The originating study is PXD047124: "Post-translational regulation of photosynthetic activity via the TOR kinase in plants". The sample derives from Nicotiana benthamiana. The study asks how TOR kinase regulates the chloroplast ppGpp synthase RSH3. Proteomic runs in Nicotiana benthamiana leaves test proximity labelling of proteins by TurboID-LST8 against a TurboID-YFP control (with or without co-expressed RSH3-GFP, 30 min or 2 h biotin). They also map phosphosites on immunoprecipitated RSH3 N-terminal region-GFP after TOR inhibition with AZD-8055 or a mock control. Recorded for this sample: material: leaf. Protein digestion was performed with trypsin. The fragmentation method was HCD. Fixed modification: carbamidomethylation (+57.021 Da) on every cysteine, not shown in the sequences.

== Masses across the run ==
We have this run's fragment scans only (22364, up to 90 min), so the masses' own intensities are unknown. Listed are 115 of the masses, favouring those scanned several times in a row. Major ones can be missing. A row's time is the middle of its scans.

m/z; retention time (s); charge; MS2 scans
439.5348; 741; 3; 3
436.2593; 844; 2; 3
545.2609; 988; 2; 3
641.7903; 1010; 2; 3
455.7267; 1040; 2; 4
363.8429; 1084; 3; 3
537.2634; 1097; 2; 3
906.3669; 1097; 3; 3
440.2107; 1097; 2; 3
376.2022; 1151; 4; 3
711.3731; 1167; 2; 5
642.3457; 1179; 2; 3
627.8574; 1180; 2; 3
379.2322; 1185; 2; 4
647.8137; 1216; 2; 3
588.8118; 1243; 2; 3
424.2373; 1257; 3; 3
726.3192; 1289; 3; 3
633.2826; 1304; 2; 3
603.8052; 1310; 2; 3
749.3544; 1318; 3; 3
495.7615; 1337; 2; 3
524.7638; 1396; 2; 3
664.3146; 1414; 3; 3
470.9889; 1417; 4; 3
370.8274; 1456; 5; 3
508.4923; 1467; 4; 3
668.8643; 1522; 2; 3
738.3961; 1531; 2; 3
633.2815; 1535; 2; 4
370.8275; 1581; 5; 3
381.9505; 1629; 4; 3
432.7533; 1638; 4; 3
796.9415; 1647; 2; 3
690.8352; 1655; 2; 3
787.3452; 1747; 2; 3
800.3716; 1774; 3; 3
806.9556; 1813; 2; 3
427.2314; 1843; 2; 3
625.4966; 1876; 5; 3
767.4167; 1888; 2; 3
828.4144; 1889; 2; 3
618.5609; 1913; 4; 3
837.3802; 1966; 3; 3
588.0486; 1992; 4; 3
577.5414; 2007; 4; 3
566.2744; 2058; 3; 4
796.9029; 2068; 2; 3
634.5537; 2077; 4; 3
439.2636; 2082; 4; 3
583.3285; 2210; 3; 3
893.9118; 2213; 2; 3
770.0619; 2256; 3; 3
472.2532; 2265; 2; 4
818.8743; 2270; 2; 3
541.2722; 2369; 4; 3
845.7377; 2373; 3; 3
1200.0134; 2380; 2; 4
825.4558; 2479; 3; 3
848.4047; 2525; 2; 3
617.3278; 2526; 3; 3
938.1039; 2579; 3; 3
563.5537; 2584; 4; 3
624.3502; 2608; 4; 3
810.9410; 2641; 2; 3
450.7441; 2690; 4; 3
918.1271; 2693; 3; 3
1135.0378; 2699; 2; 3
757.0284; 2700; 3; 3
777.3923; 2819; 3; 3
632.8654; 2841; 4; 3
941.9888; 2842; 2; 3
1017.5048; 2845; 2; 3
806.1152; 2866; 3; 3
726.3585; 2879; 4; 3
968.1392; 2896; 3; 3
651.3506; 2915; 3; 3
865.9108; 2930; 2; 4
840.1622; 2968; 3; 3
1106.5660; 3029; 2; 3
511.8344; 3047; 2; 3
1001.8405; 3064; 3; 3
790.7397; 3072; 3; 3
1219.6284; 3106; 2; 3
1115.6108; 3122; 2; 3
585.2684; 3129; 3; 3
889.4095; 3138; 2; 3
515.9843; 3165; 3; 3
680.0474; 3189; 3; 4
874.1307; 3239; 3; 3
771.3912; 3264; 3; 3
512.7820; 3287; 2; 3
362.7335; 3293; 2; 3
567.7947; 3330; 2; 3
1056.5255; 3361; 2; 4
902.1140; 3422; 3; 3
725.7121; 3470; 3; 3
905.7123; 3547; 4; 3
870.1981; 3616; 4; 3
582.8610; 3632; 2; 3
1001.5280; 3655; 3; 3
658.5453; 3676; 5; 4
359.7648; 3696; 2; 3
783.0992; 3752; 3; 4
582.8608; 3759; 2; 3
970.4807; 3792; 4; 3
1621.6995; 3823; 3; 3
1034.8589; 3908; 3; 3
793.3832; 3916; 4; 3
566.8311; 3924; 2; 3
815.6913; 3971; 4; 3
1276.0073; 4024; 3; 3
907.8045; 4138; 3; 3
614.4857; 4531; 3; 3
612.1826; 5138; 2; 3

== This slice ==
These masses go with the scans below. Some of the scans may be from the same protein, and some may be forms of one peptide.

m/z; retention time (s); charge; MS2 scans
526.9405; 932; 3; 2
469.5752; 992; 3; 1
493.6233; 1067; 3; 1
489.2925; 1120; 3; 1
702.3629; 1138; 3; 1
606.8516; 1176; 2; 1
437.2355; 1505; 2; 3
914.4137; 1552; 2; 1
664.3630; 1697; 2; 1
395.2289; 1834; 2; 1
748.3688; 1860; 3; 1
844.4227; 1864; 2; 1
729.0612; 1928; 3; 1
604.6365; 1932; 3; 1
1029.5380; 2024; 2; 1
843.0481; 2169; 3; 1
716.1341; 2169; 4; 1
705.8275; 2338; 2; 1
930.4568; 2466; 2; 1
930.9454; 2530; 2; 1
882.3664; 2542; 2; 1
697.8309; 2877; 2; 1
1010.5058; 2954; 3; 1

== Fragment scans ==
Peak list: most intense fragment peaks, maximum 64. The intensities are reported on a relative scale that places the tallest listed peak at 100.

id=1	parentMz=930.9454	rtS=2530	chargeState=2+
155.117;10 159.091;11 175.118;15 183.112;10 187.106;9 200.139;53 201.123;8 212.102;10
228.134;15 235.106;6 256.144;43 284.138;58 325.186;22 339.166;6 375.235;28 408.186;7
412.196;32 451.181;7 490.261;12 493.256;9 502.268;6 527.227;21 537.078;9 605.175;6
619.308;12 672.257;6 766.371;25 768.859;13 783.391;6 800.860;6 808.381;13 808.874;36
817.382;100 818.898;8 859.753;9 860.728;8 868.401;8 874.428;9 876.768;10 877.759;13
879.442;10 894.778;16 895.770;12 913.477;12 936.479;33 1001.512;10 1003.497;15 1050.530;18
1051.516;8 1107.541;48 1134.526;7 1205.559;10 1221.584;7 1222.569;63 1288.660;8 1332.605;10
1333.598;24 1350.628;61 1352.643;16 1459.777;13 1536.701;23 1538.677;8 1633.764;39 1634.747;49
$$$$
Top hit: NLPWQN(+0.98)GNGLFEDSLR
ID confidence: 99%
Identified fragments: y1 = 175.118, y3 = 375.235, y4 = 490.261, y5 = 619.308, y6 = 766.371, y8 = 936.479, y9 = 1050.530, y10 = 1107.541, y11 = 1222.569, y12 = 1350.628, y13 = 1536.701, y13++ = 768.859, y14 = 1633.764, y14++ = 817.382, b2 = 228.134, b3 = 325.186, y12-H2O = 1332.605, y12-NH3 = 1333.598, y14-H2O++ = 808.381, y14-NH3++ = 808.874, b4-H2O = 493.256, a2 = 200.139, internal SL-H2O = 183.112, internal SL = 201.123, internal PW-CO = 256.144, internal PW = 284.138, internal PWQ = 412.196, internal PWQN(+0.98) = 527.227, immonium W = 159.091

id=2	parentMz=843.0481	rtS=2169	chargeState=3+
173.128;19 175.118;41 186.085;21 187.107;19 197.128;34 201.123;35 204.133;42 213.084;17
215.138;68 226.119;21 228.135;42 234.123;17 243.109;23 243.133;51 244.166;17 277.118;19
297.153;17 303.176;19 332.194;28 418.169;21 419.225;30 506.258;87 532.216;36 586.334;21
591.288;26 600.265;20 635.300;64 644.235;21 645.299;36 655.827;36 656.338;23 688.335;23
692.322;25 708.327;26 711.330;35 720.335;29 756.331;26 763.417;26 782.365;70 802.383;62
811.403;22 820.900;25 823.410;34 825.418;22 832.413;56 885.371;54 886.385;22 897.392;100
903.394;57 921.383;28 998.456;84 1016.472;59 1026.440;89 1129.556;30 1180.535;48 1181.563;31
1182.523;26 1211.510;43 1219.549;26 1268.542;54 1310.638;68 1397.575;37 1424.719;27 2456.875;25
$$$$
Top hit: no peptide assigned

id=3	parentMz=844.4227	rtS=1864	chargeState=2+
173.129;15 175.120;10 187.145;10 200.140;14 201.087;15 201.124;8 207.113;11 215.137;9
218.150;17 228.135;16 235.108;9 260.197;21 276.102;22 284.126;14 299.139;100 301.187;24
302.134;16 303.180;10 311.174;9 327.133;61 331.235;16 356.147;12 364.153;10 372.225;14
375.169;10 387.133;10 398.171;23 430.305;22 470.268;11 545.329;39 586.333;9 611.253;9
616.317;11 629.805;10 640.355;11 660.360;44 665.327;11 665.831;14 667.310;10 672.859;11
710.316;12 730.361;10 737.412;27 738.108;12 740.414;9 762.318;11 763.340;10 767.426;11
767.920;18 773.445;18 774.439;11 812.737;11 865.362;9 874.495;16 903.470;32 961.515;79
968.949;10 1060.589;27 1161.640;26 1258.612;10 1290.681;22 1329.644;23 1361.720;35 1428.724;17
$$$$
Top hit: YYAETVSTLN(+0.98)DVLAK
ID confidence: 99%
Identified fragments: y2 = 218.150, y3 = 331.235, y4 = 430.305, y5 = 545.329, y6 = 660.360, y7 = 773.445, y8 = 874.495, y9 = 961.515, y10 = 1060.589, y11 = 1161.640, y12 = 1290.681, y13 = 1361.720, b2 = 327.133, b3 = 398.171, y2-H2O = 200.140, y2-NH3 = 201.124, y13-NH3++ = 672.859, a2 = 299.139, internal TL-CO = 187.145, internal AE = 201.087, internal YA-CO = 207.113, internal TL = 215.137, internal YA = 235.108, internal AET-H2O = 284.126, internal AET = 302.134, internal YAE = 364.153

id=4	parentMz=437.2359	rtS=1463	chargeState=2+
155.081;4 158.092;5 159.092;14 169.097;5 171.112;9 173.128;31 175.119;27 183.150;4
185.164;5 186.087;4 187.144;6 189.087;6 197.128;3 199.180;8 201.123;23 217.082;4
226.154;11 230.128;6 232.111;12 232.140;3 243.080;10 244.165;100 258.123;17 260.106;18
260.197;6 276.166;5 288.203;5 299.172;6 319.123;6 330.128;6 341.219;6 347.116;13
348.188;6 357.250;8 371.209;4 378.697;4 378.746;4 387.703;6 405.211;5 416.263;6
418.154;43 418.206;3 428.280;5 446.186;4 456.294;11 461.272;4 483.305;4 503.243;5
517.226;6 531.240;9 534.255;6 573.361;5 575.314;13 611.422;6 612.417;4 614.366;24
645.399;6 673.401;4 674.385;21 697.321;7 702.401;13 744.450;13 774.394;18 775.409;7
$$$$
Top hit: VCWAIPK
ID confidence: 95%
Identified fragments: y2 = 244.165, y3 = 357.250, y5 = 614.366, y6 = 774.394, y6++ = 387.703, b2 = 260.106, b3 = 446.186, b4 = 517.226, y2-H2O = 226.154, y5-NH3++ = 299.172, a2 = 232.111, internal WAI = 371.209, internal CWA = 418.154, internal CWAI = 531.240, immonium W = 159.092

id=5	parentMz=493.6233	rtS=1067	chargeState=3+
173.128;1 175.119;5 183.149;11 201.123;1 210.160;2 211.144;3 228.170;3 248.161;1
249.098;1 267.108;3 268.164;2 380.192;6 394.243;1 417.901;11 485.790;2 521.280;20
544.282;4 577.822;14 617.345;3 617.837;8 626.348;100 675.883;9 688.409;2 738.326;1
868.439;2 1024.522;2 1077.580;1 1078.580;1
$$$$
Top hit: KVPLGVNARPSANR
ID confidence: 90%
Identified fragments: y1 = 175.119, y5 = 544.282, y10++ = 521.280, y11++ = 577.822, y12++ = 626.348, y12+++ = 417.901, y13++ = 675.883, b2 = 228.170, y8-NH3 = 868.439, y10-NH3 = 1024.522, y12-H2O++ = 617.345, y12-NH3++ = 617.837, b2-H2O = 210.160, b2-NH3 = 211.144, internal PLG = 268.164

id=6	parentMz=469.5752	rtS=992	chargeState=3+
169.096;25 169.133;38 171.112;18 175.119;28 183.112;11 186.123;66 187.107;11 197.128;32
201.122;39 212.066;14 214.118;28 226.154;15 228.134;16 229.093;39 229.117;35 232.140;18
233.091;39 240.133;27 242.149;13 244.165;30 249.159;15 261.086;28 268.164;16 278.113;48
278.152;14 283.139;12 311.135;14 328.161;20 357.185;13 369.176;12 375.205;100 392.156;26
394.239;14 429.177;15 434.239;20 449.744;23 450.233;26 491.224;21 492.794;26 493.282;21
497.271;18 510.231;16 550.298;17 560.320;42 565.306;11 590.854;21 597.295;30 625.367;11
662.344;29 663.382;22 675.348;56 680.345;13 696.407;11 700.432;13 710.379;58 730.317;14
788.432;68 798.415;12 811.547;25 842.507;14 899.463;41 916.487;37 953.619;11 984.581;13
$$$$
Top hit: YNNVQLDGKPMK
ID confidence: 99%
Identified fragments: y2 = 278.152, y3 = 375.205, y5 = 560.320, y6 = 675.348, y7 = 788.432, y8 = 916.487, y10++ = 565.306, b2 = 278.113, b3 = 392.156, b4 = 491.224, y8-NH3 = 899.463, y8-H2O++ = 449.744, y8-NH3++ = 450.233, b2-NH3 = 261.086, internal NNV = 328.161

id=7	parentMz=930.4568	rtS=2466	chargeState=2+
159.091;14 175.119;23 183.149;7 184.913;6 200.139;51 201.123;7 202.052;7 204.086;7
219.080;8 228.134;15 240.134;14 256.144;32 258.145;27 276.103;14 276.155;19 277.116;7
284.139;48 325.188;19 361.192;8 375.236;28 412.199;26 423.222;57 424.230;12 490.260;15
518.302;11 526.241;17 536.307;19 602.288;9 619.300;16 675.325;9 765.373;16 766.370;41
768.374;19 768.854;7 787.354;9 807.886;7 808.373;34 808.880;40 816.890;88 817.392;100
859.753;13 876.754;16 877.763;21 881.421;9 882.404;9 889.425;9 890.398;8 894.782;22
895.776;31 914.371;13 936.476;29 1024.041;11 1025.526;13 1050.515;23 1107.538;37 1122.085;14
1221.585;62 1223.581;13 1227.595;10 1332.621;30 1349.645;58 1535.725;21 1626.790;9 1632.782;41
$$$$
Relative to scan 1, this peptide measures about 0.98 Da lighter. The peaks in common include scan 1's y1, y3, y4, y5, y6, y8, y9 and y10. Moved by the same mass, divided by the ion's charge: that scan's y11 to 1221.585, y12 to 1349.645, y13 to 1535.725, y13++ to 768.374, y14 to 1632.782.
Top hit: NLPWQNGNGLFEDSLR
ID confidence: 99%
Identified fragments: y1 = 175.119, y3 = 375.236, y4 = 490.260, y5 = 619.300, y6 = 766.370, y8 = 936.476, y9 = 1050.515, y10 = 1107.538, y11 = 1221.585, y12 = 1349.645, y12++ = 675.325, y13 = 1535.725, y13++ = 768.374, y14 = 1632.782, y14++ = 816.890, b2 = 228.134, b3 = 325.188, y12-NH3 = 1332.621, y14-H2O++ = 807.886, y14-NH3++ = 808.373, b11-H2O = 1223.581, a2 = 200.139, internal SL = 201.123, internal PW-CO = 256.144, internal FE = 277.116, internal PW = 284.139, internal PWQ = 412.199, internal PWQN = 526.241, immonium W = 159.091, y14-NH3++ isotope = 808.880, y14++ isotope = 817.392

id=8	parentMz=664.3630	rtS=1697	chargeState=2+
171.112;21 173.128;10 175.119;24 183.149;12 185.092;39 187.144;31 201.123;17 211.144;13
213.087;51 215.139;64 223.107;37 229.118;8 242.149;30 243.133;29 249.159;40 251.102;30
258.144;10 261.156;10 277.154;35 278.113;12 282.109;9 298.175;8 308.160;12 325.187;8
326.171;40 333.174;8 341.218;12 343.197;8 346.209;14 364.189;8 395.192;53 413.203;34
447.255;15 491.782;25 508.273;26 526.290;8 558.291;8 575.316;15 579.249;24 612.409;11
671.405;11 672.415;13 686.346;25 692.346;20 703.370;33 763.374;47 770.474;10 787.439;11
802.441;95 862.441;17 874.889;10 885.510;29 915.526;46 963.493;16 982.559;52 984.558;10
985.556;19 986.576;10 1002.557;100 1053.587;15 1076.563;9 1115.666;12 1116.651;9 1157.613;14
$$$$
Top hit: DPLSIVQQTAQK
ID confidence: 99%
Identified fragments: y3 = 346.209, y4 = 447.255, y5 = 575.316, y6 = 703.370, y7 = 802.441, y8 = 915.526, y9 = 1002.557, b2 = 213.087, b3 = 326.171, b4 = 413.203, b5 = 526.290, y2-NH3 = 258.144, y5-NH3 = 558.291, y6-NH3 = 686.346, b3-H2O = 308.160, b4-H2O = 395.192, b5-H2O = 508.273, a2 = 185.092, a3 = 298.175, internal LS-CO = 173.128, internal PL-CO = 183.149, internal LS = 201.123, internal PL = 211.144, internal IVQ = 341.218

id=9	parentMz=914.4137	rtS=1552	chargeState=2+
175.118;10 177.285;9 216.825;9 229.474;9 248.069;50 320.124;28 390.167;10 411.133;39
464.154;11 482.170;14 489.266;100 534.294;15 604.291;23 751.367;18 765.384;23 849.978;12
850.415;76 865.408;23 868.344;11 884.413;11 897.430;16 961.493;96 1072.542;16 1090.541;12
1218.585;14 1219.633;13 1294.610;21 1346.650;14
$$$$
Top hit: SCYAQQQ(+0.98)PIFDPSASK
ID confidence: 80%
Other candidates: SCYAQQ(+0.98)QPIFDPSASK (15%)
These differ only in where the modification sits.
Identified fragments under the best match: y5 = 489.266, y6 = 604.291, y7 = 751.367, y9 = 961.493, y10 = 1090.541, y11 = 1218.585, y12 = 1346.650, b2 = 248.069, b3 = 411.133, b4 = 482.170, y10-H2O = 1072.542, b4-H2O = 464.154

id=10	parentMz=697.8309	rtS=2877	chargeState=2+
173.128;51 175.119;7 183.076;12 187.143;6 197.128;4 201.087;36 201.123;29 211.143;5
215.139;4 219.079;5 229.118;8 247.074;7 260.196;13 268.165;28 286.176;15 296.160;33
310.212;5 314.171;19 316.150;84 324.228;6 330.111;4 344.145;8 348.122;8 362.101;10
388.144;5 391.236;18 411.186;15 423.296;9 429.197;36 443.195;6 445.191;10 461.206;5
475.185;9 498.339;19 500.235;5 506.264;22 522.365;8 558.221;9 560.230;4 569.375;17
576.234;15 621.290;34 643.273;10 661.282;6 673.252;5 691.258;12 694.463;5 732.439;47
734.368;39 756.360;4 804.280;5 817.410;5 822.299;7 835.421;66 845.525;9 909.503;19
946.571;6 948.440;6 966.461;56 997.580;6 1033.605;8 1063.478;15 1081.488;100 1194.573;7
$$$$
Top hit: (+42.01)-ASLDMTLDDMIK
ID confidence: 99%
Identified fragments: y2 = 260.196, y3 = 391.236, y4 = 506.264, y5 = 621.290, y6 = 734.368, y7 = 835.421, y8 = 966.461, y9 = 1081.488, y10 = 1194.573, b2 = 201.087, b3 = 314.171, b4 = 429.197, b6 = 661.282, y7-H2O = 817.410, y9-H2O = 1063.478, b2-H2O = 183.076, b3-H2O = 296.160, b4-H2O = 411.186, b6-H2O = 643.273, b7-H2O = 756.360, a3 = 286.176, internal SL-CO = 173.128, internal TL-CO = 187.143, internal SL = 201.123, internal TL = 215.139, internal DM-CO = 219.079, internal LD = 229.118, internal DM = 247.074, internal SLD = 316.150, internal DMT-H2O = 330.111, internal LDD = 344.145, internal DMT = 348.122, internal DDM = 362.101, internal TLDD = 445.191, internal LDMT = 461.206, internal LDDM = 475.185
Likely also present: VPIIVTGNDFSTLYAPLIR, 3+, precursor 697.06. Ions: y1 = 175.119, b2 = 197.128, b3 = 310.212, b4 = 423.296, y4 = 498.339, b5 = 522.365, y5 = 569.375, y6 = 732.439, y7 = 845.525, b9 = 909.503, y8 = 946.571, y9 = 1033.605

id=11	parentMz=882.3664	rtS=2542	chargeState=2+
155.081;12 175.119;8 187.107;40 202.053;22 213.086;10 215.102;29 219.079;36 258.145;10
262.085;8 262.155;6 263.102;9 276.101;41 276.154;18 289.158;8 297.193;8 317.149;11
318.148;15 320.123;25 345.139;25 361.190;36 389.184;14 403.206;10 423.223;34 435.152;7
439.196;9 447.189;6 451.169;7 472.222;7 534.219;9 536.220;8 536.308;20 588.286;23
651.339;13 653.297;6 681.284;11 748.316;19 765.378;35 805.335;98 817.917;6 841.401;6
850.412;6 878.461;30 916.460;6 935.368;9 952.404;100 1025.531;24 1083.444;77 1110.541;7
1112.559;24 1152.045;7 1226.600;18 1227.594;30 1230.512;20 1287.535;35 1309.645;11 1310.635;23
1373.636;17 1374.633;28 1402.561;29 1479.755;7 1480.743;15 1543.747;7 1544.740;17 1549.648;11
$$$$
Top hit: DVFDGFMFGCGQNNR
ID confidence: 99%
Identified fragments: y1 = 175.119, y2 = 289.158, y3 = 403.206, y5 = 588.286, y6 = 748.316, y7 = 805.335, y8 = 952.404, y9 = 1083.444, y10 = 1230.512, y11 = 1287.535, y12 = 1402.561, b2 = 215.102, b5 = 534.219, b6 = 681.284, a2 = 187.107, a6 = 653.297, internal FD = 263.102, internal FDG = 320.123

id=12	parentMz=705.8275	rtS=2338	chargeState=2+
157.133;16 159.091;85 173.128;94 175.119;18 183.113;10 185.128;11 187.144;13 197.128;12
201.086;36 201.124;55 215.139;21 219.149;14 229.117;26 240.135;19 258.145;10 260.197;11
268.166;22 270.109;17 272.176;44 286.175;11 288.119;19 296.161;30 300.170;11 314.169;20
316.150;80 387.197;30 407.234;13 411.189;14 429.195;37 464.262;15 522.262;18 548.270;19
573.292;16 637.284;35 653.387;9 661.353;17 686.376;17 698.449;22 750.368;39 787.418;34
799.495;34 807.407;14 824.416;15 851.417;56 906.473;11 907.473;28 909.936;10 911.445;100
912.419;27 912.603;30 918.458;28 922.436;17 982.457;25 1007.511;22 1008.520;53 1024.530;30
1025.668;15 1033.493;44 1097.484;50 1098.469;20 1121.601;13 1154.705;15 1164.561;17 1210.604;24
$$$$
Against scan 10, this peptide measures about 15.99 Da heavier. Recurring here: that scan's b2, b3, b4 and y2. Moved by the same mass: scan 10's y3 to 407.234, y4 to 522.262, y5 to 637.284, y6 to 750.368, y7 to 851.417.
Top hit: (+42.01)-ASLDMTLDDM(+15.99)IK
ID confidence: 99%
Identified fragments: y2 = 260.197, y3 = 407.234, y4 = 522.262, y5 = 637.284, y6 = 750.368, y7 = 851.417, y8 = 982.457, y9 = 1097.484, b2 = 201.086, b3 = 314.169, b4 = 429.195, y7-CH4SO = 787.418, y8-CH4SO = 918.458, b3-H2O = 296.161, b4-H2O = 411.189, a3 = 286.175, internal SLD = 316.150
Likely also present: SIWISYLSQADK, 2+, precursor 705.87. Ions: b2 = 201.124, y5 = 548.270, y6 = 661.353, y7 = 824.416, y8 = 911.445, y9 = 1024.530, y10 = 1210.604

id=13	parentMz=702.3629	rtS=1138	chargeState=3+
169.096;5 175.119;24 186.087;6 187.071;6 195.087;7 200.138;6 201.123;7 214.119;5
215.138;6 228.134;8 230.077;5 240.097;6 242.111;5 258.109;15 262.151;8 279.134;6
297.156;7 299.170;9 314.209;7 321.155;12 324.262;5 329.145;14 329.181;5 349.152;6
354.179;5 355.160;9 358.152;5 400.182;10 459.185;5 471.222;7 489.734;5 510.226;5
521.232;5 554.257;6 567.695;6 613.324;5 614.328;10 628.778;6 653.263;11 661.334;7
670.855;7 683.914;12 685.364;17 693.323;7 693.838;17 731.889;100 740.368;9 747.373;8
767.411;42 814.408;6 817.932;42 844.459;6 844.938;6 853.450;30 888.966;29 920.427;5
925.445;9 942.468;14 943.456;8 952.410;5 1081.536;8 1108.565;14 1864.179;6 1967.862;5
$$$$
Top hit: ADAAAATAPAPVPSDRSPVGGAR
ID confidence: 90%
Identified fragments: y1 = 175.119, y15++ = 731.889, y16++ = 767.411, y17++ = 817.932, y18++ = 853.450, y19++ = 888.966, b2 = 187.071, b3 = 258.109, b4 = 329.145, b5 = 400.182, b6 = 471.222, y11-NH3 = 1081.536, y18-NH3++ = 844.938, b3-H2O = 240.097, b7-H2O = 554.257, internal AP = 169.096, internal GGA = 186.087, internal AAA = 214.119

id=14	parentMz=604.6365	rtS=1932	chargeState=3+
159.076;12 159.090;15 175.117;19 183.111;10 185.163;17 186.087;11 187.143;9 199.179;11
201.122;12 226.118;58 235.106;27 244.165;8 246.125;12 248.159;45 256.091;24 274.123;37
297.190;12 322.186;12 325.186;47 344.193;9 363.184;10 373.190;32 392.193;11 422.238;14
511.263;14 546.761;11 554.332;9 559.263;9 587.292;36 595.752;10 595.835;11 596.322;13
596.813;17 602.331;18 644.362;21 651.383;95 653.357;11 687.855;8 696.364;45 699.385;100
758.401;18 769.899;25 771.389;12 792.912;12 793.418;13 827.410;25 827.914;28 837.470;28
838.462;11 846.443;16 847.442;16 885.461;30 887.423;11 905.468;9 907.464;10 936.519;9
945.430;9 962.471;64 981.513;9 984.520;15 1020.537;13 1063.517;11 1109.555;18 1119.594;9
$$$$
Top hit: GTDFSNAVLDRVNFEK
ID confidence: 90%
Identified fragments: y7 = 907.464, y8 = 1020.537, y9 = 1119.594, y10++ = 595.835, y12++ = 696.364, y13++ = 769.899, y14++ = 827.410, b2 = 159.076, y12-NH3++ = 687.855, b3-H2O = 256.091, b9-H2O = 887.423, y14++ isotope = 827.914

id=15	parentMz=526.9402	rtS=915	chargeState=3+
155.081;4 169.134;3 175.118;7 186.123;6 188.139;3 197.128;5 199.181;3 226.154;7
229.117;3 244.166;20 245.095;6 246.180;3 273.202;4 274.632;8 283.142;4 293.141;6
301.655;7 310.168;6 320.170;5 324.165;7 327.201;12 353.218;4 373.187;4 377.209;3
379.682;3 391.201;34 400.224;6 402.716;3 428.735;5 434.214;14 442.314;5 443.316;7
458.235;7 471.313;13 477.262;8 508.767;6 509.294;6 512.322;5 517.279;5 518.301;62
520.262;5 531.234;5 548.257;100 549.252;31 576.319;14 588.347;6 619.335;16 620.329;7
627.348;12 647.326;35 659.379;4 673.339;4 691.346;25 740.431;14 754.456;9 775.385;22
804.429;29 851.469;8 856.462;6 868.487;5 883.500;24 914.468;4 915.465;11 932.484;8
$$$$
Top hit: RYNNVQLDGKPM(+15.99)K
ID confidence: 98%
Identified fragments: y3 = 391.201, y5 = 576.319, y6 = 691.346, y7 = 804.429, y7++ = 402.716, y8 = 932.484, b2 = 320.170, b3 = 434.214, b4 = 548.257, b4++ = 274.632, b5 = 647.326, b5++ = 324.165, b6 = 775.385, y3-CH4SO = 327.201, y5-CH4SO = 512.322, y6-CH4SO = 627.348, y6-H2O = 673.339, y7-CH4SO = 740.431, y8-CH4SO = 868.487, y8-H2O = 914.468, y8-NH3 = 915.465, y8-NH3++ = 458.235, b4-NH3 = 531.234, b6-NH3++ = 379.682, a4 = 520.262, a5 = 619.335, internal GK = 186.123, internal KP = 226.154, internal LD = 229.117, internal PM(+15.99) = 245.095

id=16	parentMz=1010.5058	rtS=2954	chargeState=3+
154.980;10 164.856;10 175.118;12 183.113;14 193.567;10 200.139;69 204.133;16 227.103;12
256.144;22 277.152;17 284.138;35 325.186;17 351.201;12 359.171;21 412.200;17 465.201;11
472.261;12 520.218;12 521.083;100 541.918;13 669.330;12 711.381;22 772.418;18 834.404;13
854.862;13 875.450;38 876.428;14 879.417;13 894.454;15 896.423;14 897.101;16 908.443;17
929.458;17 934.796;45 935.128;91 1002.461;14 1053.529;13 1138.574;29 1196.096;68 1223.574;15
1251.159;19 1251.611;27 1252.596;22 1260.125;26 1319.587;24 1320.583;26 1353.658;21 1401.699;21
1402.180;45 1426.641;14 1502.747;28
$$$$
Against scan 7, the neutral mass is about 1169.60 Da heavier. Recurring here: that scan's b3. Shifted by that mass, divided by the ion's charge: scan 7's y12++ to 1260.125 (y25++ here), y14++ to 1401.699 (y27++ here).
Top hit: NLPWQN(+0.98)GNGLFEDSLRAAGIPSGLESGTK
ID confidence: 80%
Other candidates: NLPWQNGN(+0.98)GLFEDSLRAAGIPSGLESGTK (5%)
These differ only in where the modification sits.
Identified fragments under the best match: y9 = 875.450, y16++ = 772.418, y18++ = 894.454, y23++ = 1138.574, y24++ = 1196.096, y25++ = 1260.125, y27++ = 1401.699, y27+++ = 934.796, b3 = 325.186, y25-NH3++ = 1251.611, a2 = 200.139, internal PWQ = 412.200, y27+++ isotope = 935.128

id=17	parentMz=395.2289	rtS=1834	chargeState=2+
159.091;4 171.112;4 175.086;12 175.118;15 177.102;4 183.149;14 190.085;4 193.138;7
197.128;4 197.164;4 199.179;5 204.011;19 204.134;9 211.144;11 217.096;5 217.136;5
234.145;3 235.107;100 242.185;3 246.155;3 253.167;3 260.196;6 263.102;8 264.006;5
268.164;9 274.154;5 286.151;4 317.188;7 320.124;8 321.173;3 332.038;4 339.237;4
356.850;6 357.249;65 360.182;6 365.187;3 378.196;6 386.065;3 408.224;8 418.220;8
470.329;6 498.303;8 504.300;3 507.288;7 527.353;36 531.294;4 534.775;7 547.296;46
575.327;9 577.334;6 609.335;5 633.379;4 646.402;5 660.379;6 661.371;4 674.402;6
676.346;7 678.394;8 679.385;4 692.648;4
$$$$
Top hit: DFGLPLK
ID confidence: 75%
Identified fragments: y2 = 260.196, y3 = 357.249, y4 = 470.329, y5 = 527.353, b2 = 263.102, b3 = 320.124, y2-H2O = 242.185, y3-H2O = 339.237, a2 = 235.107, internal GLP = 268.164

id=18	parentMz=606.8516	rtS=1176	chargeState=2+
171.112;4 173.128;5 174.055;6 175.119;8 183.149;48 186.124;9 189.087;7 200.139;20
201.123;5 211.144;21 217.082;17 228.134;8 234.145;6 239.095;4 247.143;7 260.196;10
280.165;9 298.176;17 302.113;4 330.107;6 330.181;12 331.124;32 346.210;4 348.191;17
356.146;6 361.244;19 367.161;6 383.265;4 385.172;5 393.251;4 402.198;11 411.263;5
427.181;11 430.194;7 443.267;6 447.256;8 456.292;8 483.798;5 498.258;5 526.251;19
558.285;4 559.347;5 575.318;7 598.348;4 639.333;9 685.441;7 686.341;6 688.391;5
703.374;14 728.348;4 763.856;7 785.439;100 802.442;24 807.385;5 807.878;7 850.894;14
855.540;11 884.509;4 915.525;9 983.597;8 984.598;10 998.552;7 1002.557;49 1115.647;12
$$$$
Against scan 8, this peptide measures about 115.02 Da lighter. The peaks in common include that scan's y3, y4, y5, y6, y7, y8 and y9. Moved by the same mass: scan 8's b3 to 211.144 (b2 here), b4 to 298.176 (b3 here), b5 to 411.263 (b4 here).
Top hit: PLSIVQQTAQK
ID confidence: 99%
Identified fragments: y3 = 346.210, y4 = 447.256, y5 = 575.318, y6 = 703.374, y7 = 802.442, y8 = 915.525, y9 = 1002.557, y10 = 1115.647, b2 = 211.144, b3 = 298.176, b4 = 411.263, y5-NH3 = 558.285, y6-NH3 = 686.341, b3-H2O = 280.165, b4-H2O = 393.251, a2 = 183.149, a4 = 383.265

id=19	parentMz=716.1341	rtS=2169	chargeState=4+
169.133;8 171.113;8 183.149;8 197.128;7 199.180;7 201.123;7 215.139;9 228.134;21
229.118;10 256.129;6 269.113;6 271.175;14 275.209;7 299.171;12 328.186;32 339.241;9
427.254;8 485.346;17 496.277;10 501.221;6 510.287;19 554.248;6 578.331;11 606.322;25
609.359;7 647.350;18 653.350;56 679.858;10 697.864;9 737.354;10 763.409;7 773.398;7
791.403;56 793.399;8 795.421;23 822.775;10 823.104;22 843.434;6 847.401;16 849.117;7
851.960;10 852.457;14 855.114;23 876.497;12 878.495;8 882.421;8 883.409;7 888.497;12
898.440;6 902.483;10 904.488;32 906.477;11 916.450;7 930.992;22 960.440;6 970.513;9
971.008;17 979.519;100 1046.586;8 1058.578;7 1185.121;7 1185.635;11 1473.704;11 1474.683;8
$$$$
Top hit: IGGAPPPSGGLPGTLNSDEARDFGLPLKK
ID confidence: 90%
Identified fragments: y2 = 275.209, y4 = 485.346, y14++ = 795.421, y15++ = 851.960, y16++ = 902.483, y17++ = 930.992, y18++ = 979.519, y18+++ = 653.350, y23++ = 1185.121, y24+++ = 822.775, y25+++ = 855.114, b2 = 171.113, b3 = 228.134, b4 = 299.171, b10 = 791.403, b11 = 904.488, y18-H2O++ = 970.513, y18-NH3++ = 971.008, b10-H2O = 773.398, a4 = 271.175, a10 = 763.409, a11 = 876.497, internal TL-H2O = 197.128, internal TL = 215.139, internal PGT = 256.129, internal PLK = 339.241, y24+++ isotope = 823.104, y15++ isotope = 852.457

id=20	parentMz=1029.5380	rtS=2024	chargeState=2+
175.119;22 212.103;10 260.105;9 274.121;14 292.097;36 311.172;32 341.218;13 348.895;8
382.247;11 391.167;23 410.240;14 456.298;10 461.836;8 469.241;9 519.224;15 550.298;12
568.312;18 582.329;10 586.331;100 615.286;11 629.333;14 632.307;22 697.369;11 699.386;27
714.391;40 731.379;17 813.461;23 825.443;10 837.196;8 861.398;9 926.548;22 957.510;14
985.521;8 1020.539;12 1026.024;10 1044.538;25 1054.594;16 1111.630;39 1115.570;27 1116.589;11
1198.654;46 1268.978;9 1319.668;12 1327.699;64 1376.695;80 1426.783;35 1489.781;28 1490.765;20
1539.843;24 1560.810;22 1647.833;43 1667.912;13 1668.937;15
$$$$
Top hit: VPNVSAIGGFASGTASGGAPLAR at M+1
ID confidence: 99%
Identified fragments: y1 = 175.119, y4 = 456.298, y11 = 957.510, y12 = 1044.538, y13 = 1115.570, y15 = 1319.668, y16 = 1376.695, y17 = 1489.781, y18 = 1560.810, y19 = 1647.833, b3 = 311.172, b4 = 410.240, b6 = 568.312, b6-H2O = 550.298, a4 = 382.247, precursor-NH3++ = 1020.539, internal PNVSA = 469.241

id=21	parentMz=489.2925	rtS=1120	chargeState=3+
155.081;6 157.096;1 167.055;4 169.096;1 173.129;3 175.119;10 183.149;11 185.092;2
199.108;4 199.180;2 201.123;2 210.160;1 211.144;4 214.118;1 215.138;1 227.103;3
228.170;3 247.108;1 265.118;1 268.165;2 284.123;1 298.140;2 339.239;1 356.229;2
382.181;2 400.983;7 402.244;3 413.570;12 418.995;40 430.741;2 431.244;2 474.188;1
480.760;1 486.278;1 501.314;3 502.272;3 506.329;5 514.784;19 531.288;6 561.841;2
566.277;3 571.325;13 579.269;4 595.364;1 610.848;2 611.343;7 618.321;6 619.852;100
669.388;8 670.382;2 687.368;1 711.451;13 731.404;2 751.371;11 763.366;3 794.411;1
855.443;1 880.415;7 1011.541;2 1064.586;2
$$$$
Top hit: KVPLGVNARPSATR
ID confidence: 99%
Identified fragments: y1 = 175.119, y5 = 531.288, y9++ = 486.278, y10++ = 514.784, y11++ = 571.325, y12++ = 619.852, y12+++ = 413.570, y13++ = 669.388, b2 = 228.170, y8-NH3 = 855.443, y10-NH3 = 1011.541, y12-H2O++ = 610.848, y12-NH3++ = 611.343, b2-H2O = 210.160, b2-NH3 = 211.144, internal GV = 157.096, internal PS = 185.092, internal VN = 214.118, internal PLG = 268.165

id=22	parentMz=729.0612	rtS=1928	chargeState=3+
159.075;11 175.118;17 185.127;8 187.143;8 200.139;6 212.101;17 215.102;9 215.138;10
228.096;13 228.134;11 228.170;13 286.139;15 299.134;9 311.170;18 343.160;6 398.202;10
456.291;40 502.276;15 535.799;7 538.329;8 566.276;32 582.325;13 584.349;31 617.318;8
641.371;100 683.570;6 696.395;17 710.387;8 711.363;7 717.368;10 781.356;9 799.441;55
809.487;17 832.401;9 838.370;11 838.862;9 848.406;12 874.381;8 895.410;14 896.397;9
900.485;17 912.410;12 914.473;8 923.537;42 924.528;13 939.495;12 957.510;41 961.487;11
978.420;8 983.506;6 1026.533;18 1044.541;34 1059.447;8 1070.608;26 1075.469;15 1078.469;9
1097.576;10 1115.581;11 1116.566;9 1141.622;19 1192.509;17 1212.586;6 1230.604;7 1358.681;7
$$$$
Top hit: KVPNVSAIGGFASGTASGGAPLAR
ID confidence: 99%
Identified fragments: y1 = 175.118, y4 = 456.291, y6 = 584.349, y7 = 641.371, y9 = 799.441, y10 = 900.485, y11 = 957.510, y12 = 1044.541, y13 = 1115.581, b2 = 228.170, b5 = 538.329, b7 = 696.395, b8 = 809.487, b10 = 923.537, b11 = 1070.608, b11++ = 535.799, b12 = 1141.622, y8-H2O = 710.387, y11-H2O = 939.495, y12-H2O = 1026.533, y13-H2O = 1097.576, y16-H2O = 1358.681, internal SA = 159.075, internal AI = 185.127, internal PN = 212.101, internal IGG = 228.134, internal VPN = 311.170, internal PNVS = 398.202, internal PNVSAI = 582.325

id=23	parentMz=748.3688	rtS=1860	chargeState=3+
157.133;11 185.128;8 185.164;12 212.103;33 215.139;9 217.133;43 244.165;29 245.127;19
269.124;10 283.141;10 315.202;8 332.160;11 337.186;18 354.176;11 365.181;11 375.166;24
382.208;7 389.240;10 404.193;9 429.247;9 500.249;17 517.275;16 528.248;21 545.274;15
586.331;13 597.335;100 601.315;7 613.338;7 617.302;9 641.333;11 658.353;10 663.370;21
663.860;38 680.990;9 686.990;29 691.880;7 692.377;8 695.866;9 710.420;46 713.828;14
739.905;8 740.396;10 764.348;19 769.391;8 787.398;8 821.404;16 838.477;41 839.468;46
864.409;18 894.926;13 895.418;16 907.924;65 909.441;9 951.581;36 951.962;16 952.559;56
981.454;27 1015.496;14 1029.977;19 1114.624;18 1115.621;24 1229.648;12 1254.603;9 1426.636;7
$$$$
Top hit: LAPFSSLTGDESYQSRDLEK
ID confidence: 90%
Identified fragments: y3 = 389.240, y10 = 1254.603, y12 = 1426.636, y12++ = 713.828, y13++ = 764.348, y15++ = 864.409, y16++ = 907.924, y17++ = 981.454, y18++ = 1029.977, y18+++ = 686.990, b2 = 185.128, b4 = 429.247, a2 = 157.133
Likely also present: LGPNYLQLPANAPK, 2+, precursor 748.42. Ions: y2 = 244.165, y3 = 315.202, b4 = 382.208, b5 = 545.274, y6 = 597.335, b6 = 658.353, y7 = 710.420, y8 = 838.477, y10 = 1114.624

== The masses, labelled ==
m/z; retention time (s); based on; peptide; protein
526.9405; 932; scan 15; RYNNVQLDGKPM(+15.99)K; THO complex subunit 4D-like (A0A1U7XNZ1)
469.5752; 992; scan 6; YNNVQLDGKPMK; THO complex subunit 4D-like (A0A1U7XNZ1)
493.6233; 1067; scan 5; KVPLGVNARPSANR; THO complex subunit 4D-like (A0A1U7XNZ1)
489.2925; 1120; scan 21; KVPLGVNARPSATR; a variant or close relative of THO complex subunit 4D-like (A0A1U7XNZ1)
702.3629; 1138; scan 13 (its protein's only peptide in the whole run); ADAAAATAPAPVPSDRSPVGGAR; NADH dehydrogenase [ubiquinone] iron-sulfur protein 1, mitochondrial (A0A1U7UR17) (rests on one peptide)
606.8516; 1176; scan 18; PLSIVQQTAQK; Protein ASPARTIC PROTEASE IN GUARD CELL 2-like (A0A1U7X9I0)
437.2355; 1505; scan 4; VCWAIPK; Subtilisin-like protease SBT5.3 (A0A1U7YW89)
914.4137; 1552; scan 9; SCYAQQQ(+0.98)PIFDPSASK (site uncertain); Protein ASPARTIC PROTEASE IN GUARD CELL 2-like (A0A1U7X9I0)
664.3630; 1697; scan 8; DPLSIVQQTAQK; Protein ASPARTIC PROTEASE IN GUARD CELL 2-like (A0A1U7X9I0)
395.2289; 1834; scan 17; DFGLPLK (uncertain); 16 kDa subunit of oxygen evolving system of photosystem II (A0A1U7XQ53), if the peptide is right
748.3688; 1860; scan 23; LAPFSSLTGDESYQSRDLEK; NbHMGS1a
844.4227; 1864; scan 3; YYAETVSTLN(+0.98)DVLAK; 16 kDa subunit of oxygen evolving system of photosystem II (A0A1U7XQ53)
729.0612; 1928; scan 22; KVPNVSAIGGFASGTASGGAPLAR; Subtilisin-like protease SBT5.3 (A0A1U7YW89)
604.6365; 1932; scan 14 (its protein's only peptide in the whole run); GTDFSNAVLDRVNFEK; Thylakoid lumenal 17.4 kDa protein, chloroplastic (A0A1U7YK83) (rests on one peptide)
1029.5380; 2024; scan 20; VPNVSAIGGFASGTASGGAPLAR at M+1; Subtilisin-like protease SBT5.3 (A0A1U7YW89)
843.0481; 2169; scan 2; unlabelled; -
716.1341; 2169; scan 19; IGGAPPPSGGLPGTLNSDEARDFGLPLKK; 16 kDa subunit of oxygen evolving system of photosystem II (A0A1U7XQ53)
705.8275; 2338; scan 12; (+42.01)-ASLDMTLDDM(+15.99)IK; THO complex subunit 4D-like (A0A1U7XNZ1)
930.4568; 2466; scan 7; NLPWQNGNGLFEDSLR; THO complex subunit 4D-like (A0A1U7XNZ1)
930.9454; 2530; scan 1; NLPWQN(+0.98)GNGLFEDSLR; THO complex subunit 4D-like (A0A1U7XNZ1)
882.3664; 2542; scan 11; DVFDGFMFGCGQNNR; Protein ASPARTIC PROTEASE IN GUARD CELL 2-like (A0A1U7X9I0)
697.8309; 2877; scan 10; (+42.01)-ASLDMTLDDMIK; THO complex subunit 4D-like (A0A1U7XNZ1)
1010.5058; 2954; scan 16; NLPWQN(+0.98)GNGLFEDSLRAAGIPSGLESGTK (site uncertain); a variant or close relative of THO complex subunit 4D-like (A0A1U7XNZ1)

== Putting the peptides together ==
- Scans 1, 5, 6, 7, 10, 12, 15, 16 and 21: 7 peptides of THO complex subunit 4D-like (LOC104238622, A0A1U7XNZ1, Nicotiana sylvestris) or of its close relatives.
- Scans 3 and 19: 2 peptides of 16 kDa subunit of oxygen evolving system of photosystem II (LOC104238927, A0A1U7XQ53, Nicotiana sylvestris). These scans cover residues 87-115 and 212-226 of its 228 residues. Scan 17 may belong here too.
- Scans 4, 20 and 22: 3 peptides of Subtilisin-like protease SBT5.3 (LOC104248828, A0A1U7YW89, Nicotiana sylvestris). These scans cover residues 234-257 and 263-269 of its 776 residues.
- Scans 8, 9, 11 and 18: 4 peptides of Protein ASPARTIC PROTEASE IN GUARD CELL 2-like (LOC104232155, A0A1U7X9I0, Nicotiana sylvestris). These scans cover residues 201-216, 273-287 and 302-313 of its 515 residues.